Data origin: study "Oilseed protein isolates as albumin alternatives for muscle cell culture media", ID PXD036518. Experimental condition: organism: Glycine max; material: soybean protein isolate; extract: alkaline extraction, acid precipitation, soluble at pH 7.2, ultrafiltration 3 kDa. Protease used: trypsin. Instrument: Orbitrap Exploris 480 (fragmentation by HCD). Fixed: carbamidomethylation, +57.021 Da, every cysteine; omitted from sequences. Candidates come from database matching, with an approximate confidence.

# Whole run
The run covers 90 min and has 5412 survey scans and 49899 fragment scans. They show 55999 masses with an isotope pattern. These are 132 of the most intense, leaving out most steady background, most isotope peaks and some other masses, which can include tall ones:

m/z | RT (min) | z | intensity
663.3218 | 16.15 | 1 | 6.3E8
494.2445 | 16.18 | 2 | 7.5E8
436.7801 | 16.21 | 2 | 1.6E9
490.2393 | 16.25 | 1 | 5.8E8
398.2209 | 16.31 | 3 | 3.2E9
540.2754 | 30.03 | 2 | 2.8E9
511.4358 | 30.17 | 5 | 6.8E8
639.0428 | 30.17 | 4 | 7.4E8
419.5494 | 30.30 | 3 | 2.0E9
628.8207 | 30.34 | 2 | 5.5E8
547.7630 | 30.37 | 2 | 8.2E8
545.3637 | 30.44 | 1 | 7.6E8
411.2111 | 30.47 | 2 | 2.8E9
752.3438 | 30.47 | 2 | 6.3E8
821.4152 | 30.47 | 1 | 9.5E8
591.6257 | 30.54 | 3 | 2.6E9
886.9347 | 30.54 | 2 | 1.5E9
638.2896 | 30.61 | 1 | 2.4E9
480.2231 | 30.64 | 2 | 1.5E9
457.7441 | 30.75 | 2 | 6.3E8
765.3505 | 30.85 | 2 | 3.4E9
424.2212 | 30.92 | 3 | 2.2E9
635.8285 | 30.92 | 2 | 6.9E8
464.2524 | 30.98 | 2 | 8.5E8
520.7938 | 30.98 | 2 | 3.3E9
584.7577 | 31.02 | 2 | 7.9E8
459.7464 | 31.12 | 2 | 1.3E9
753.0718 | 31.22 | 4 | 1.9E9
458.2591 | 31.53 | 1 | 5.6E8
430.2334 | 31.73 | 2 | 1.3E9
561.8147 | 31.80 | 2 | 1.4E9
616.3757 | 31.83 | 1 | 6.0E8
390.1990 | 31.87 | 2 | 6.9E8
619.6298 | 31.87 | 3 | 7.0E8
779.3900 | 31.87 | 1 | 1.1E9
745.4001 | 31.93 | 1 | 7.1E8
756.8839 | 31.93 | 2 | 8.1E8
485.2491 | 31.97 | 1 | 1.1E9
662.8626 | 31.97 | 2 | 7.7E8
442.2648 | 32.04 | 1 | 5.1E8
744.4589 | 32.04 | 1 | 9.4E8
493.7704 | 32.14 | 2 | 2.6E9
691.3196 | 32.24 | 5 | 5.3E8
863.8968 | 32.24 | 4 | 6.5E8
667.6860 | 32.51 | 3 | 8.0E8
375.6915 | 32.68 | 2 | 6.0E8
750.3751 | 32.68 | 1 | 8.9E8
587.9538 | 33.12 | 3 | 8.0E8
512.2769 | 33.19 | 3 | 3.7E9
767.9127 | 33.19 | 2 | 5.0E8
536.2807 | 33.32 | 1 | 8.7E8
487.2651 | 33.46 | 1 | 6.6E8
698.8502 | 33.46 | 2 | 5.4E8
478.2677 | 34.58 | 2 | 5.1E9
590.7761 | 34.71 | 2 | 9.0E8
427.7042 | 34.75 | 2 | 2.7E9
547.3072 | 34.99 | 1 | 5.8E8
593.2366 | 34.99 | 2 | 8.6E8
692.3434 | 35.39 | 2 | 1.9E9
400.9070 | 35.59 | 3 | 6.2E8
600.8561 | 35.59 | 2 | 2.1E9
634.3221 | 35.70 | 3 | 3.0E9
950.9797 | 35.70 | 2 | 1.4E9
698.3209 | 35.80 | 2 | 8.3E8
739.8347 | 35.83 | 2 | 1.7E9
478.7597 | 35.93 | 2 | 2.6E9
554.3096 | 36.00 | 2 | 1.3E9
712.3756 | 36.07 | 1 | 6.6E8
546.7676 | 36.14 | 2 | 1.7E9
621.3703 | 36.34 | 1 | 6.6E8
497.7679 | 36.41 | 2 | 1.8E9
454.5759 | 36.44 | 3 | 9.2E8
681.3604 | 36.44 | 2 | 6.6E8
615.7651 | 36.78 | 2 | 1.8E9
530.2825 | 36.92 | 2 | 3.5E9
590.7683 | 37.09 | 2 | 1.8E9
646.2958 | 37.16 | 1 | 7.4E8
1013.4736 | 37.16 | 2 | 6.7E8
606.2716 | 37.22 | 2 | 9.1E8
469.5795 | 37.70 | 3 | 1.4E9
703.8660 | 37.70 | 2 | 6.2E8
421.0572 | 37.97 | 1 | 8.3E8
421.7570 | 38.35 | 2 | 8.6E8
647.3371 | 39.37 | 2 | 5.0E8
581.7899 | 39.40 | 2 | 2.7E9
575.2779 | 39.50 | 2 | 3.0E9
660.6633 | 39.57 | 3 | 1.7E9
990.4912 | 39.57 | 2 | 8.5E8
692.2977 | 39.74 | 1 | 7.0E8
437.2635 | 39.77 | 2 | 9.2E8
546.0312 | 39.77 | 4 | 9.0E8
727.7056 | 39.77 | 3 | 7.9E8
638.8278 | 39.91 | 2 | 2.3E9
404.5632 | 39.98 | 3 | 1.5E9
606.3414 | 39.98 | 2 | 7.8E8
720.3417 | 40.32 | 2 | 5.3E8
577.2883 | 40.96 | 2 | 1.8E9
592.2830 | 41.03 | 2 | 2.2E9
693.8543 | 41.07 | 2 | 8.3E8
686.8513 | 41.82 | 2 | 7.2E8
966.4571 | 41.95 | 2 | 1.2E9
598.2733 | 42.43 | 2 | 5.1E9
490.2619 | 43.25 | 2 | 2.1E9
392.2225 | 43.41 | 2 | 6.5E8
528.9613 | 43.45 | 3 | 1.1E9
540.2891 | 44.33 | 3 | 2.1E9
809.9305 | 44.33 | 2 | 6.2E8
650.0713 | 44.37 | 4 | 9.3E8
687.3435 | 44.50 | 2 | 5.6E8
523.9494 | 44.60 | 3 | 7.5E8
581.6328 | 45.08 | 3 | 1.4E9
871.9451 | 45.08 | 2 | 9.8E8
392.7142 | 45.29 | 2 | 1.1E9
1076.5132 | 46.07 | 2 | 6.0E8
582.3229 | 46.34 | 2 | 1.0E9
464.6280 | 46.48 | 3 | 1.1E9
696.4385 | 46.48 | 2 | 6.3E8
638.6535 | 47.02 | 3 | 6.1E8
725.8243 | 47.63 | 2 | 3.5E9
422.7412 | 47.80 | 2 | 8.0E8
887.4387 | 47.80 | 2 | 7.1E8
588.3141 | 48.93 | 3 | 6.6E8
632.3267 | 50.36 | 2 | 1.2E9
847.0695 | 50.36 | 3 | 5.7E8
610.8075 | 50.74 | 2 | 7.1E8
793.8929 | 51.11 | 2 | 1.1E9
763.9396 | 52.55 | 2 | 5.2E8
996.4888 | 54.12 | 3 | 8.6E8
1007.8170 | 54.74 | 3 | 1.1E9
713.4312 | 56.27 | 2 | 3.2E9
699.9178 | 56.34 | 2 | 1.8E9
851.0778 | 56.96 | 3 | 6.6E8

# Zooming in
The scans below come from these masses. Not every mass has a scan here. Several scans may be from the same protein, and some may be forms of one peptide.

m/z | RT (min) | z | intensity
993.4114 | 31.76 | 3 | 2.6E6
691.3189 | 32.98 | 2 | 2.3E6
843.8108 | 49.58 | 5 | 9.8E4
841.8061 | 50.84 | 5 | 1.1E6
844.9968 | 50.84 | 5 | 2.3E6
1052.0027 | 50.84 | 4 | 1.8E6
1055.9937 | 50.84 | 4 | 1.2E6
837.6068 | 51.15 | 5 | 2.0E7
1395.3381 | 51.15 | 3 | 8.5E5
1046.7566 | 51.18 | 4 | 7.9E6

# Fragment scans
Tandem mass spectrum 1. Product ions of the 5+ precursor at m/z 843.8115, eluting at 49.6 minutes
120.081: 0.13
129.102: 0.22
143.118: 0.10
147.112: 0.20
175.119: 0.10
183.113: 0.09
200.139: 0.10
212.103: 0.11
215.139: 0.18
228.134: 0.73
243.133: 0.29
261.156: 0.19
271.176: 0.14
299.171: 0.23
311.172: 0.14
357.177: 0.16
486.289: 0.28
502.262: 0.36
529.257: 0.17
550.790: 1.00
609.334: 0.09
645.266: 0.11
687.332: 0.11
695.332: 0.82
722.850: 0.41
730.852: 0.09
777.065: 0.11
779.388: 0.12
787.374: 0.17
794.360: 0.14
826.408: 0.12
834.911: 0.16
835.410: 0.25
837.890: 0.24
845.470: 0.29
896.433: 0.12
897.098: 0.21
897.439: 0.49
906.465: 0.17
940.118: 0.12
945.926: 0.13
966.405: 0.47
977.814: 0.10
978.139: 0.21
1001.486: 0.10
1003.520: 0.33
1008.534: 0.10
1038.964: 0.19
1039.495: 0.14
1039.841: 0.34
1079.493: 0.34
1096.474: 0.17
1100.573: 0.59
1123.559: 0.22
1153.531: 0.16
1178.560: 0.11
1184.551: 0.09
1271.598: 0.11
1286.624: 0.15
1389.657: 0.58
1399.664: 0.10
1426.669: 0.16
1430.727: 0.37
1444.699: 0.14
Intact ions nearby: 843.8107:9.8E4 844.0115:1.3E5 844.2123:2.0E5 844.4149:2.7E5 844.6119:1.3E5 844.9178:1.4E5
Rank 1: LNECQLNNLNALEPDHRVESEGGLIQTW[+31.9898]NSQHPELK
Confidence in the match: 0.35
From: Glycinin G4 (GY4, P02858), if the peptide is right
Explained peaks: 228.134 is b2 | 897.439 is y23+++ isotope | 486.289 is y4 | 129.102 is y1-H2O | 897.098 is y23+++ | 147.112 is y1 | 1153.531 is y9-NH3 | 357.177 is b3 | 1039.495 is y27+++ | 826.408 is y21+++ | 940.118 is y24+++ | 1271.598 is y10 | 645.266 is b5 | 1399.664 is y11 | 977.814 is y25+++ | 200.139 is a2 | 1001.486 is y26+++

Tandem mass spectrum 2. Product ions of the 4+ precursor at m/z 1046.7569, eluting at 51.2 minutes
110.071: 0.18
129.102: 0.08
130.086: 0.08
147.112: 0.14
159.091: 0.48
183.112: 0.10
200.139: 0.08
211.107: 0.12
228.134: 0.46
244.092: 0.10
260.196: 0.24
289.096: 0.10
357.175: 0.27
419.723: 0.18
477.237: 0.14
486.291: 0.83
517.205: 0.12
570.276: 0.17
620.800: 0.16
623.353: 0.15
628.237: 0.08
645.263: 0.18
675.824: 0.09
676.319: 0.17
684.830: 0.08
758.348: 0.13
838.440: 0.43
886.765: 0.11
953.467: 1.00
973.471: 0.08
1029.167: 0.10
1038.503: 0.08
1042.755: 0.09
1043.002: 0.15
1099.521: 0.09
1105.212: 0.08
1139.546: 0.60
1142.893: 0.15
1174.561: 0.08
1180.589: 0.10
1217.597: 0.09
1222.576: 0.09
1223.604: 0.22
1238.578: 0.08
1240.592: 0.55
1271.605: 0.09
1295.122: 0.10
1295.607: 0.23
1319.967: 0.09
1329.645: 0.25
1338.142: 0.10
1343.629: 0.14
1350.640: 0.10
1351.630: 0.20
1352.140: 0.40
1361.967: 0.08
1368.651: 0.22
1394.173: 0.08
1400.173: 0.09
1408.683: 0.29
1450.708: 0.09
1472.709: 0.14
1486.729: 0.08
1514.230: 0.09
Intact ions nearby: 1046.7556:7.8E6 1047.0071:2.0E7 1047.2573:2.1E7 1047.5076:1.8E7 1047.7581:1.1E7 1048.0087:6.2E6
Rank 1: LNECQLNNLNALEPDHRVESEGGLIQTWN[+0.9840]SQHPELK
Confidence in the match: 0.99
From: Glycinin G4 (GY4, P02858)
Explained peaks: 953.467 is y8 | 486.291 is y4 | 1139.546 is y9 | 1240.592 is y10 | 159.091 is immonium W | 228.134 is b2 | 838.440 is y7 | 1352.140 is b24++ | 1408.683 is b25++ | 357.175 is b3 | 1329.645 is y23++ | 260.196 is y2 | 1295.607 is b23++ | 1223.604 is y21++ | 1368.651 is y11 | 1351.630 is y11-NH3 | 645.263 is b5 | 110.071 is immonium H | 419.723 is y7++ | 570.276 is y9++ | 676.319 is y11-NH3++ | 620.800 is y10++ | 1142.893 is y30+++ | 623.353 is y5 | 147.112 is y1 | 1472.709 is b26++ | 1343.629 is b24-NH3++ | 477.237 is y8++ | 758.348 is b6 | 517.205 is b4 | 211.107 is b2-NH3 | 886.765 is y23+++ | 1180.589 is y31+++ | 1029.167 is y27+++ | 289.096 is CQ internal | 1350.640 is y11-H2O | 244.092 is NE internal | 1400.173 is b25-NH3++ | 1099.521 is b9 | 1450.708 is y25++ | 1514.230 is b27-H2O++ | 1222.576 is y10-H2O | 675.824 is y11-H2O++ | 130.086 is y1-NH3 | 1394.173 is y24++ | 129.102 is y1-H2O | 1238.578 is b21++ | 628.237 is b5-NH3 | 200.139 is a2 | 684.830 is y11++

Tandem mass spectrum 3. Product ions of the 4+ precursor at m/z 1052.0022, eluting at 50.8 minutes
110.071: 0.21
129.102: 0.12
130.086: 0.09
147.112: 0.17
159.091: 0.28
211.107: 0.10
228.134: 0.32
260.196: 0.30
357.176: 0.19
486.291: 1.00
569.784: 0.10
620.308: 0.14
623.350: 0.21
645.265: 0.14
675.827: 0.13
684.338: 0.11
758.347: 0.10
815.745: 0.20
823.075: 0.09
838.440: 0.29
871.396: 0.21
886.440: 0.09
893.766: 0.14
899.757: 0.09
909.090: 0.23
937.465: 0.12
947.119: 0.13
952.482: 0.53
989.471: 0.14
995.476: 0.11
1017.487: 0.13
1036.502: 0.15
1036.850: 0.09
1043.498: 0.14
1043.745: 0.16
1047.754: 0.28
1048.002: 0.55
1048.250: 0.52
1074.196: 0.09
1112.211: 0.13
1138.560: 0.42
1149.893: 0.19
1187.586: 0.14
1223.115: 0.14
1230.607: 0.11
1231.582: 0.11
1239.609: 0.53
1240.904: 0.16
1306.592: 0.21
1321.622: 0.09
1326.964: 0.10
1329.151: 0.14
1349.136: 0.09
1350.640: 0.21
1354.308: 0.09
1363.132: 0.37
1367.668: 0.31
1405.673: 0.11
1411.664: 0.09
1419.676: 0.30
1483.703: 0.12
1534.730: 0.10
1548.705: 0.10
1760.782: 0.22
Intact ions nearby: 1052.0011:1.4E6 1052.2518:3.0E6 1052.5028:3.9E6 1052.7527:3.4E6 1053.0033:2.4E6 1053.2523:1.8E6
Rank 1: LNECQLNNLNALEPDHRVESEGGLIQTWNSQHPELK plus a sodium ion in place of a proton (+21.982 Da), site not determined
Confidence in the match: 0.40
From: Glycinin G4 (GY4, P02858), if the peptide is right
Explained peaks: 486.291 is y4 | 1048.002 is precursor-NH3++++ isotope | 952.482 is y8 | 1239.609 is y10 | 1048.250 is precursor-NH3++++ 2nd isotope | 1138.560 is y9 | 1363.132 is b24++ | 228.134 is b2 | 1367.668 is y11 | 260.196 is y2 | 1419.676 is b25++ | 838.440 is y7 | 159.091 is immonium W | 1047.754 is precursor-NH3++++ | 909.090 is b24+++ | 1760.782 is b15 | 623.350 is y5 | 871.396 is b23+++ | 110.071 is immonium H | 1306.592 is b23++ | 1350.640 is y11-NH3 | 815.745 is y21+++ | 1149.893 is y30+++ | 357.176 is b3 | 147.112 is y1 | 989.471 is b26+++ | 1187.586 is y31+++ | 620.308 is y10++ | 1223.115 is y21++ | 645.265 is b5 | 1329.151 is y23++ | 675.827 is y11-NH3++ | 129.102 is y1-H2O | 1483.703 is b26++ | 684.338 is y11++ | 758.347 is b6 | 1548.705 is b13 | 211.107 is b2-NH3 | 569.784 is y9++ | 886.440 is y23+++ | 130.086 is y1-NH3

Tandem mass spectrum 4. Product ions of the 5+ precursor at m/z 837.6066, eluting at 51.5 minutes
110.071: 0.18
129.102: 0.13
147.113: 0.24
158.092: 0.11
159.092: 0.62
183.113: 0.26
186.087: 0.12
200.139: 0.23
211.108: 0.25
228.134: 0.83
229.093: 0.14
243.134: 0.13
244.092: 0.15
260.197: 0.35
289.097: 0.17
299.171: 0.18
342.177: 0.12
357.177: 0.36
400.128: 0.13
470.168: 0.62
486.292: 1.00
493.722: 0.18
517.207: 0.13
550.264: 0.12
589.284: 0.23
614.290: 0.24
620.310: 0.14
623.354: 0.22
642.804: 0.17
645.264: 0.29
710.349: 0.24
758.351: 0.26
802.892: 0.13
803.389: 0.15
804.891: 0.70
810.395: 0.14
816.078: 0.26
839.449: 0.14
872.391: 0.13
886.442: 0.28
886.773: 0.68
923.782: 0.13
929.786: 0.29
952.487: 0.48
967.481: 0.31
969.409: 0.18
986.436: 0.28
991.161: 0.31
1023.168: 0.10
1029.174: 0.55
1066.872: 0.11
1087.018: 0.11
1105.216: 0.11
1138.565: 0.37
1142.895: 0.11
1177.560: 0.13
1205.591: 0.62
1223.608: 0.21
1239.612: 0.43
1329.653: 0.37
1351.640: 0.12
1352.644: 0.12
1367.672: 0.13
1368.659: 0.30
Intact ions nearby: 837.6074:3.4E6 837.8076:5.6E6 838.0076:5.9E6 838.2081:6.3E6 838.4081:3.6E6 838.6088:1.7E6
Rank 1: LNECQLNNLNALEPDHR[+0.9840]VESEGGLIQTWNSQHPELK
Confidence in the match: 0.40
Not ruled out: LNECQLNNLNALEPDHRVESEGGLIQ[+0.9840]TWNSQHPELK, 0.25
The fragments leave the site open.
From: Glycinin G4 (GY4, P02858), if the peptide is right
Explained peaks for the leading candidate: 486.292 is y4 | 228.134 is b2 | 886.773 is y23+++ | 159.092 is immonium W | 1029.174 is y27+++ | 952.487 is y8 | 1239.612 is y10 | 1138.565 is y9 | 1329.653 is y23++ | 357.177 is b3 | 260.197 is y2 | 991.161 is y26+++ | 967.481 is y25+++ | 645.264 is b5 | 929.786 is y24+++ | 986.436 is b8 | 816.078 is y21+++ | 758.351 is b6 | 211.108 is b2-NH3 | 147.113 is y1 | 200.139 is a2 | 623.354 is y5 | 1223.608 is y21++ | 969.409 is b8-NH3 | 299.171 is LNA internal | 110.071 is immonium H | 289.097 is CQ internal | 244.092 is NE internal | 620.310 is y10++ | 229.093 is NN internal | 129.102 is y1-H2O | 517.207 is b4 | 1367.672 is y11 | 872.391 is b7 | 243.134 is LE internal | 1352.644 is b24++ | 342.177 is LNN internal | 186.087 is NA internal | 1142.895 is y30+++ | 158.092 is NA-CO internal | 1066.872 is y28+++

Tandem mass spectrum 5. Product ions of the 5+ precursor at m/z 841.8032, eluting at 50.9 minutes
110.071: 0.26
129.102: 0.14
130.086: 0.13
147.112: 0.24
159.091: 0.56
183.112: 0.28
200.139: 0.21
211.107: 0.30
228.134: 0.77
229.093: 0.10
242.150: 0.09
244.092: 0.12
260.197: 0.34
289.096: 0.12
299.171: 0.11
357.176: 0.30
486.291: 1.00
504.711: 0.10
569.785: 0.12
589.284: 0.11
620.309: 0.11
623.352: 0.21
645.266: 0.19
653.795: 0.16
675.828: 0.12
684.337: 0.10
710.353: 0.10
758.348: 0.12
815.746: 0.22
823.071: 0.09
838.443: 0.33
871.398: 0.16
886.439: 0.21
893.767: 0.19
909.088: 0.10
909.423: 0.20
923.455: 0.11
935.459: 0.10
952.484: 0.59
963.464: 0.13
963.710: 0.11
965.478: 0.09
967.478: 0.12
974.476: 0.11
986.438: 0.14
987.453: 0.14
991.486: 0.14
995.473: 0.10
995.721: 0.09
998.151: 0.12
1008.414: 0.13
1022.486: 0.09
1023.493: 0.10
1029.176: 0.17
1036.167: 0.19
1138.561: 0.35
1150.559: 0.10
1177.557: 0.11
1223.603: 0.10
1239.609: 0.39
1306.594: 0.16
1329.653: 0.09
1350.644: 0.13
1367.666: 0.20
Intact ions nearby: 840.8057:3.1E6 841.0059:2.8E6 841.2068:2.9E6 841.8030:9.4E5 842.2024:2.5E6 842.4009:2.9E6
Rank 1: no peptide assigned

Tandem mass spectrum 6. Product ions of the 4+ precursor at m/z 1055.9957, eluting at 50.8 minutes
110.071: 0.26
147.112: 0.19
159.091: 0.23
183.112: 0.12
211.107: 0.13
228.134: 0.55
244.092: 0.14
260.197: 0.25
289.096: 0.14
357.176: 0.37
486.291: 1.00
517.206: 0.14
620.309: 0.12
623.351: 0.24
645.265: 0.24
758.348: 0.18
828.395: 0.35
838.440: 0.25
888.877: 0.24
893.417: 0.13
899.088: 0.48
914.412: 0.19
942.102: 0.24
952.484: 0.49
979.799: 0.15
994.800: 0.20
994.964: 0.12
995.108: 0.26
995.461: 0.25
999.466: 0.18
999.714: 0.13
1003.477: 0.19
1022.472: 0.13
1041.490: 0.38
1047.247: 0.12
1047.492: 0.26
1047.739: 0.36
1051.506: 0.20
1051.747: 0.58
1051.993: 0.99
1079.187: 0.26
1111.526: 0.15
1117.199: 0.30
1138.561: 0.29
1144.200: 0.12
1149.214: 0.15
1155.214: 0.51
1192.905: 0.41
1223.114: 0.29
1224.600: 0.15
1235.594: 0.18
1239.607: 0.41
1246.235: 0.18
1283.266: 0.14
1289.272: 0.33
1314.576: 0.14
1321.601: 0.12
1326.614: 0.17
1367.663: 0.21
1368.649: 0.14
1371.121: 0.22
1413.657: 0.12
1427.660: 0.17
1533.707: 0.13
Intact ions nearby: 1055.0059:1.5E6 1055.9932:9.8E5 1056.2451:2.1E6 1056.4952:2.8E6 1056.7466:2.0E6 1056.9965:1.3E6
Against scan 2, this peptide measures about 36.96 Da heavier. Shared peaks include scan 2's b4, b5, b6, y1, y2, y4, y5 and y7. Moved by the same mass, divided by the ion's charge: scan 2's y27+++ to 1041.490, y30+++ to 1155.214, y31+++ to 1192.905.
Rank 1: LNECQLNNLNALEPDHRVESEGGLIQTWNSQHPELK with a calcium ion in place of two protons (+37.947 Da); the site is not settled
Confidence in the match: 0.90
From: Glycinin G4 (GY4, P02858)
Explained peaks: 486.291 is y4 | 1051.993 is precursor-NH3++++ isotope | 1051.747 is precursor-NH3++++ | 228.134 is b2 | 1155.214 is y30+++ | 952.484 is y8 | 1192.905 is y31+++ | 1239.607 is y10 | 1041.490 is y27+++ | 357.176 is b3 | 1117.199 is y29+++ | 1138.561 is y9 | 1223.114 is y21++ | 1079.187 is y28+++ | 110.071 is immonium H | 838.440 is y7 | 260.197 is y2 | 645.265 is b5 | 942.102 is y24+++ | 623.351 is y5 | 159.091 is immonium W | 1371.121 is b24++ | 1367.663 is y11 | 994.800 is b26+++ | 914.412 is b24+++ | 1003.477 is y26+++ | 147.112 is y1 | 758.348 is b6 | 1235.594 is y32+++ | 1427.660 is b25++ | 979.799 is y25+++ | 1314.576 is b23++ | 244.092 is NE internal | 289.096 is CQ internal | 517.206 is b4 | 1533.707 is b27-NH3++ | 211.107 is b2-NH3 | 620.309 is y10++

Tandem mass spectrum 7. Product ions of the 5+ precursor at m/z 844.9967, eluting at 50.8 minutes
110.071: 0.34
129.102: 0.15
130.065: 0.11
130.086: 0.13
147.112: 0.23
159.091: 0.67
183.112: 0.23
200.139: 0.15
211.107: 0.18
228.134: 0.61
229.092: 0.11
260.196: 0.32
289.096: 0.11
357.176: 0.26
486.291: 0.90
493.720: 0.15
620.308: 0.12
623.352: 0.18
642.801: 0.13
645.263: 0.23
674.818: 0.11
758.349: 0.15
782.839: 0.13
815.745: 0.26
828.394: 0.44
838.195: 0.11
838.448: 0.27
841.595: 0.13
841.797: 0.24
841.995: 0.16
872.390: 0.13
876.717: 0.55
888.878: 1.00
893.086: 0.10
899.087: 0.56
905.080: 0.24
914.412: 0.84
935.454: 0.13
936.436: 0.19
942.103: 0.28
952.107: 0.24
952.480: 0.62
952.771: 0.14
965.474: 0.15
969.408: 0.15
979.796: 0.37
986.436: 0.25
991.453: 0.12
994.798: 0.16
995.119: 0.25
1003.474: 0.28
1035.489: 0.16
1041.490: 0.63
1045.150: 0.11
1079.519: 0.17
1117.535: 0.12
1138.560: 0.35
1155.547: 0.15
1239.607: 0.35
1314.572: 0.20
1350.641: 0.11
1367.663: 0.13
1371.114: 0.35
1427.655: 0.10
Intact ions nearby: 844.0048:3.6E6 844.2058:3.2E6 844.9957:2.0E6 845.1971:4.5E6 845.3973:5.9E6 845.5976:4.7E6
The same neutral mass as scan 6, at another charge and at about the same time. Recurring here: that scan's y9, y10, y10++, y11, y24+++, y25+++, y26+++ and y27+++.
Rank 1: LNECQLNNLNALEPDHRVESEGGLIQTWNSQHPELK plus a calcium ion in place of two protons (+37.947 Da), site not determined
Confidence in the match: 0.90
From: Glycinin G4 (GY4, P02858)
Explained peaks: 486.291 is y4 | 914.412 is b24+++ | 159.091 is immonium W | 1041.490 is y27+++ | 952.480 is y8 | 228.134 is b2 | 876.717 is b23+++ | 979.796 is y25+++ | 1371.114 is b24++ | 1138.560 is y9 | 1239.607 is y10 | 110.071 is immonium H | 260.196 is y2 | 1003.474 is y26+++ | 942.103 is y24+++ | 357.176 is b3 | 815.745 is y21+++ | 986.436 is b8 | 841.797 is precursor-NH3^5 isotope | 952.107 is b25+++ | 147.112 is y1 | 645.263 is b5 | 1314.572 is b23++ | 211.107 is b2-NH3 | 623.352 is y5 | 841.995 is precursor-NH3^5 2nd isotope | 994.798 is b26+++ | 129.102 is y1-H2O | 200.139 is a2 | 969.408 is b8-NH3 | 758.349 is b6 | 872.390 is b7 | 1367.663 is y11 | 935.454 is y8-NH3 | 841.595 is precursor-NH3^5 | 130.086 is y1-NH3 | 620.308 is y10++ | 289.096 is CQ internal | 1350.641 is y11-NH3 | 229.092 is NN internal | 1427.655 is b25++

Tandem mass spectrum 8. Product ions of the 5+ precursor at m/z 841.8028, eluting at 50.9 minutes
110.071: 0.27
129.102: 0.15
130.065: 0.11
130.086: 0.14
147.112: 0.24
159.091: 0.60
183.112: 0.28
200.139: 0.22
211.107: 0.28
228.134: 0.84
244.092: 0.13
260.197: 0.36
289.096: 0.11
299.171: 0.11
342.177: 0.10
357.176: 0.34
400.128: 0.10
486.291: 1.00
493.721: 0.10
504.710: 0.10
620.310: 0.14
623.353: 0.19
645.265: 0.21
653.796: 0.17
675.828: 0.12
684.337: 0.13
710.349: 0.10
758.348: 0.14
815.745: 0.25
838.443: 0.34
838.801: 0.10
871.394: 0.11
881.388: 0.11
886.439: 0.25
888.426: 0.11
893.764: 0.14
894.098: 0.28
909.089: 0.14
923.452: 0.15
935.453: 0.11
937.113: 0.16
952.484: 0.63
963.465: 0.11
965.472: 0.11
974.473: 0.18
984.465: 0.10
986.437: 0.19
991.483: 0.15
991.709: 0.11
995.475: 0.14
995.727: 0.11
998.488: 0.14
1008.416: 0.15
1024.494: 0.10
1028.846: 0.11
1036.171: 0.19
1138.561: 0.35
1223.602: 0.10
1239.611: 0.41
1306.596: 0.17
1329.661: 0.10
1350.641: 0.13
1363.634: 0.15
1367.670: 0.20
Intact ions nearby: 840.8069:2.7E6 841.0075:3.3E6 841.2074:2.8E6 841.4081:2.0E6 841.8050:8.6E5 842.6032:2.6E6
Compared with scan 7, this peptide measures about 15.97 Da lighter. Shared peaks include that scan's y4, y5, y8, y9, y10, y10++, y11 and y21+++. Moved by the same mass, divided by the ion's charge: that scan's b23++ to 1306.596, b23+++ to 871.394, b24+++ to 909.089, y25+++ to 974.473, y27+++ to 1036.171.
Rank 1: LNECQLNNLNALEPDHRVESEGGLIQTWNSQHPELK, carrying a sodium ion in place of a proton (+21.982 Da) at an undetermined site
Confidence in the match: 0.90
From: Glycinin G4 (GY4, P02858)
Explained peaks: 486.291 is y4 | 228.134 is b2 | 952.484 is y8 | 159.091 is immonium W | 1239.611 is y10 | 260.197 is y2 | 1138.561 is y9 | 838.443 is y7 | 357.176 is b3 | 211.107 is b2-NH3 | 110.071 is immonium H | 815.745 is y21+++ | 886.439 is y23+++ | 147.112 is y1 | 200.139 is a2 | 645.265 is b5 | 1367.670 is y11 | 986.437 is b8 | 623.353 is y5 | 1036.171 is y27+++ | 974.473 is y25+++ | 1306.596 is b23++ | 129.102 is y1-H2O | 758.348 is b6 | 130.086 is y1-NH3 | 909.089 is b24+++ | 620.310 is y10++ | 244.092 is NE internal | 1350.641 is y11-NH3 | 684.337 is y11++ | 675.828 is y11-NH3++ | 871.394 is b23+++ | 299.171 is LNA internal | 289.096 is CQ internal | 935.453 is y8-NH3 | 342.177 is LNN internal

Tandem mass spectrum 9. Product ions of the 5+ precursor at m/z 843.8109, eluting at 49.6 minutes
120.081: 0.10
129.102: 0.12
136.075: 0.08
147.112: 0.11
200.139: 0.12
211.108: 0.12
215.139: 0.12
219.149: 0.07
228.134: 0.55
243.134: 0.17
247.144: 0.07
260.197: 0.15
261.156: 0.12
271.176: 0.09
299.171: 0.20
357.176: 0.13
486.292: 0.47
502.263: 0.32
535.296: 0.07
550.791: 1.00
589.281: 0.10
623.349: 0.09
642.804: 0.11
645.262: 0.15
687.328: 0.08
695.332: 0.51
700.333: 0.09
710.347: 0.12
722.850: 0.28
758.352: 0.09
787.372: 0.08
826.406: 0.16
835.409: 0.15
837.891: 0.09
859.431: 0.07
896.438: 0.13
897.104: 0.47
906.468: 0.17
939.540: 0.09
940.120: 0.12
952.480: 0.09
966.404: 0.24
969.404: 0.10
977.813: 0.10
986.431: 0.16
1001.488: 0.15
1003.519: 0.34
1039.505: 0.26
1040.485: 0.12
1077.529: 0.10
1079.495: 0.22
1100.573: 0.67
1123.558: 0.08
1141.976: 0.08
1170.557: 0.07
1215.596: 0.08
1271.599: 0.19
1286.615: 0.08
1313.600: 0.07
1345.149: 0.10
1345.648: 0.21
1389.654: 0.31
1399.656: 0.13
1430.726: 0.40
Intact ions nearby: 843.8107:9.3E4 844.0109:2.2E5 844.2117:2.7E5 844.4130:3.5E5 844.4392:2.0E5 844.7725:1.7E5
Relative to scan 7, this peptide measures about 5.93 Da lighter. Shared peaks include that scan's b5, b6, b8, y1, y2, y4, y5 and y8. Shifted by that mass, divided by the ion's charge: scan 7's y24+++ to 940.120, y25+++ to 977.813, y26+++ to 1001.488, y27+++ to 1039.505.
Rank 1: LNECQLNNLNALEPDHRVESEGGLIQTW[+31.9898]NSQHPELK
Confidence in the match: 0.90
From: Glycinin G4 (GY4, P02858)
Explained peaks: 228.134 is b2 | 486.292 is y4 | 897.104 is y23+++ | 1039.505 is y27+++ | 1345.648 is y23++ isotope | 299.171 is LNA internal | 1271.599 is y10 | 986.431 is b8 | 826.406 is y21+++ | 260.197 is y2 | 645.262 is b5 | 1001.488 is y26+++ | 1399.656 is y11 | 357.176 is b3 | 200.139 is a2 | 940.120 is y24+++ | 129.102 is y1-H2O | 211.108 is b2-NH3 | 147.112 is y1 | 1345.149 is y23++ | 977.813 is y25+++ | 969.404 is b8-NH3 | 623.349 is y5 | 700.333 is y11++ | 952.480 is y8 | 758.352 is b6 | 1170.557 is y9

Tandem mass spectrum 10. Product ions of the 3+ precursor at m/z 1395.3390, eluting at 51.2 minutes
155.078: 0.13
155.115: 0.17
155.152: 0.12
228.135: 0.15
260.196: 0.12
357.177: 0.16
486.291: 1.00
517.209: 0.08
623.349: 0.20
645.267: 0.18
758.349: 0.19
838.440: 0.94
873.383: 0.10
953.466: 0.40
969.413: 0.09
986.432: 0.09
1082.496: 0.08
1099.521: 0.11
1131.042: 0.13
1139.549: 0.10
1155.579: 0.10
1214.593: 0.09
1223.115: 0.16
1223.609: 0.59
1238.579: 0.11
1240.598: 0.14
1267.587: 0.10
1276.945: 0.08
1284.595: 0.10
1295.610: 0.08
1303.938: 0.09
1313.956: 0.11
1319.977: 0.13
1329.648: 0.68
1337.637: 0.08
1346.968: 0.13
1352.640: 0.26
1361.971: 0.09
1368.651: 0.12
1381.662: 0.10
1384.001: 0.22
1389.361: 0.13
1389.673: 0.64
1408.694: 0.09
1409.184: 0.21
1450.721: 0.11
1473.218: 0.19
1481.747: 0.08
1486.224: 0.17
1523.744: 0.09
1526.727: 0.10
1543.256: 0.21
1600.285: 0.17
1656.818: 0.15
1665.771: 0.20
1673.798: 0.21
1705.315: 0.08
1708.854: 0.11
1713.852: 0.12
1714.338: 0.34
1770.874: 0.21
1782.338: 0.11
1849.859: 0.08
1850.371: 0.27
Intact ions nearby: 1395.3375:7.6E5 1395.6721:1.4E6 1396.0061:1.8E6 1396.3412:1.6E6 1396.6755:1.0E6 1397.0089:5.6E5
The same neutral mass as scan 2, at another charge and at about the same time. The peaks in common include that scan's y7, y8, y9, y10, y11, y21++, y23++ and y25++.
Rank 1: LNECQLNNLNALEPDHRVESEGGLIQTWN[+0.9840]SQHPELK
Confidence in the match: 0.99
From: Glycinin G4 (GY4, P02858)
Explained peaks: 486.291 is y4 | 838.440 is y7 | 1329.648 is y23++ | 1389.673 is precursor-NH3+++ | 1223.609 is y21++ | 953.466 is y8 | 1850.371 is b32++ isotope | 1543.256 is y27++ | 1409.184 is b25++ isotope | 1673.798 is b29++ | 623.349 is y5 | 758.349 is b6 | 645.267 is b5 | 1486.224 is y26++ | 357.177 is b3 | 1656.818 is y29++ | 228.135 is b2 | 1240.598 is y10 | 1368.651 is y11 | 260.196 is y2 | 1713.852 is y30++ | 1450.721 is y25++ | 1708.854 is y15 | 1099.521 is b9 | 1238.579 is b21++ | 1139.549 is y9 | 1526.727 is b13 | 1267.587 is b11-NH3 | 1284.595 is b11 | 969.413 is b8-NH3 | 1408.694 is b25++ | 986.432 is b8 | 1214.593 is y21-H2O++ | 517.209 is b4 | 1481.747 is y12 | 1295.610 is b23++ | 1705.315 is y30-NH3++ | 1849.859 is b32++ | 1082.496 is b9-NH3

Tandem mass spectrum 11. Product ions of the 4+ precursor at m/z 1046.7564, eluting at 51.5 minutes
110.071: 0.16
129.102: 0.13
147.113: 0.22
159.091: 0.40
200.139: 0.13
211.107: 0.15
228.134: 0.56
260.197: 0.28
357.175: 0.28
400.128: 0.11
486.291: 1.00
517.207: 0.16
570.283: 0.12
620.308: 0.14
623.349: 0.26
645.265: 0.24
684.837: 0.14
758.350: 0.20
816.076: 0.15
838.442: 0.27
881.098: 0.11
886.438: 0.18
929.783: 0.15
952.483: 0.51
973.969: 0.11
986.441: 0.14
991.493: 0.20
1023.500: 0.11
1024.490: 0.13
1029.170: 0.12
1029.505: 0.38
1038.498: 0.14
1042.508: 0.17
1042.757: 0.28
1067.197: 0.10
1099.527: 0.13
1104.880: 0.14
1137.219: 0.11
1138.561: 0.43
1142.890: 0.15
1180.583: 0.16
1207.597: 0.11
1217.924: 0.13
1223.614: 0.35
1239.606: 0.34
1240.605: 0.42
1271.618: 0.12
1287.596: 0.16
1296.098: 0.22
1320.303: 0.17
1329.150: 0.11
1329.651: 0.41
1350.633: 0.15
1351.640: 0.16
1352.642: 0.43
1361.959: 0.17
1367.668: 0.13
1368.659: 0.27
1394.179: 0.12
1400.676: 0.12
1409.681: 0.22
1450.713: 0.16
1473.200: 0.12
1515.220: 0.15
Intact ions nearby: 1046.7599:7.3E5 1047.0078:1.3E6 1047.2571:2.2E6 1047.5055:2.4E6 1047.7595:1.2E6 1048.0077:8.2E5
Rank 1: LNECQLNNLNALEPDHRVESEGGLIQ[+0.9840]TWNSQHPELK
Confidence in the match: 0.35
Not ruled out: LNECQLNNLNALEPDHR[+0.9840]VESEGGLIQTWNSQHPELK, 0.05
The fragments leave the site open.
From: Glycinin G4 (GY4, P02858), if the peptide is right
Explained peaks for the leading candidate: 486.291 is y4 | 228.134 is b2 | 952.483 is y8 | 1138.561 is y9 | 1240.605 is y10 isotope | 1329.651 is y23++ | 159.091 is immonium W | 1029.505 is y27+++ isotope | 1223.614 is y21++ | 1239.606 is y10 | 260.197 is y2 | 1042.757 is precursor-NH3++++ isotope | 357.175 is b3 | 1368.659 is y11 | 838.442 is y7 | 623.349 is y5 | 645.265 is b5 | 147.113 is y1 | 758.350 is b6 | 1042.508 is precursor-NH3++++ | 1450.713 is y25++ | 1180.583 is y31+++ | 1351.640 is y11-NH3 | 517.207 is b4 | 110.071 is immonium H | 1142.890 is y30+++ | 816.076 is y21+++ | 211.107 is b2-NH3 | 1350.633 is y11-H2O | 929.783 is y24+++ | 1515.220 is b27-NH3++ | 986.441 is b8 | 1104.880 is y29+++ | 620.308 is y10++ | 684.837 is y11++ | 129.102 is y1-H2O | 1099.527 is b9 | 200.139 is a2 | 1473.200 is b26++ | 1394.179 is y24++ | 1029.170 is y27+++

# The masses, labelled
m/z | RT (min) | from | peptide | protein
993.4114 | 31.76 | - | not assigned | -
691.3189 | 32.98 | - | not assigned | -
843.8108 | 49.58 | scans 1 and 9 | LNECQLNNLNALEPDHRVESEGGLIQTW[+31.9898]NSQHPELK | GY4
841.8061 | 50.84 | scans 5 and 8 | LNECQLNNLNALEPDHRVESEGGLIQTWNSQHPELK + a sodium ion in place of a proton (+21.982 Da) (site open) | GY4
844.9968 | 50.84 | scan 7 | LNECQLNNLNALEPDHRVESEGGLIQTWNSQHPELK plus a calcium ion in place of two protons (+37.947 Da), site not determined | GY4
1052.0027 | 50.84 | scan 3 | LNECQLNNLNALEPDHRVESEGGLIQTWNSQHPELK + a sodium ion in place of a proton (+21.982 Da) (site open) (only a guess) | GY4, if the peptide is right
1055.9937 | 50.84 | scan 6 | LNECQLNNLNALEPDHRVESEGGLIQTWNSQHPELK with a calcium ion in place of two protons (+37.947 Da); the site is not settled | GY4
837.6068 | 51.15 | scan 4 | LNECQLNNLNALEPDHR[+0.9840]VESEGGLIQTWNSQHPELK (only a guess) | GY4, if the peptide is right
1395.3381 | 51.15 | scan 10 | LNECQLNNLNALEPDHRVESEGGLIQTWN[+0.9840]SQHPELK | GY4
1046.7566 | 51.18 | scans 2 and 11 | LNECQLNNLNALEPDHRVESEGGLIQTWN[+0.9840]SQHPELK | GY4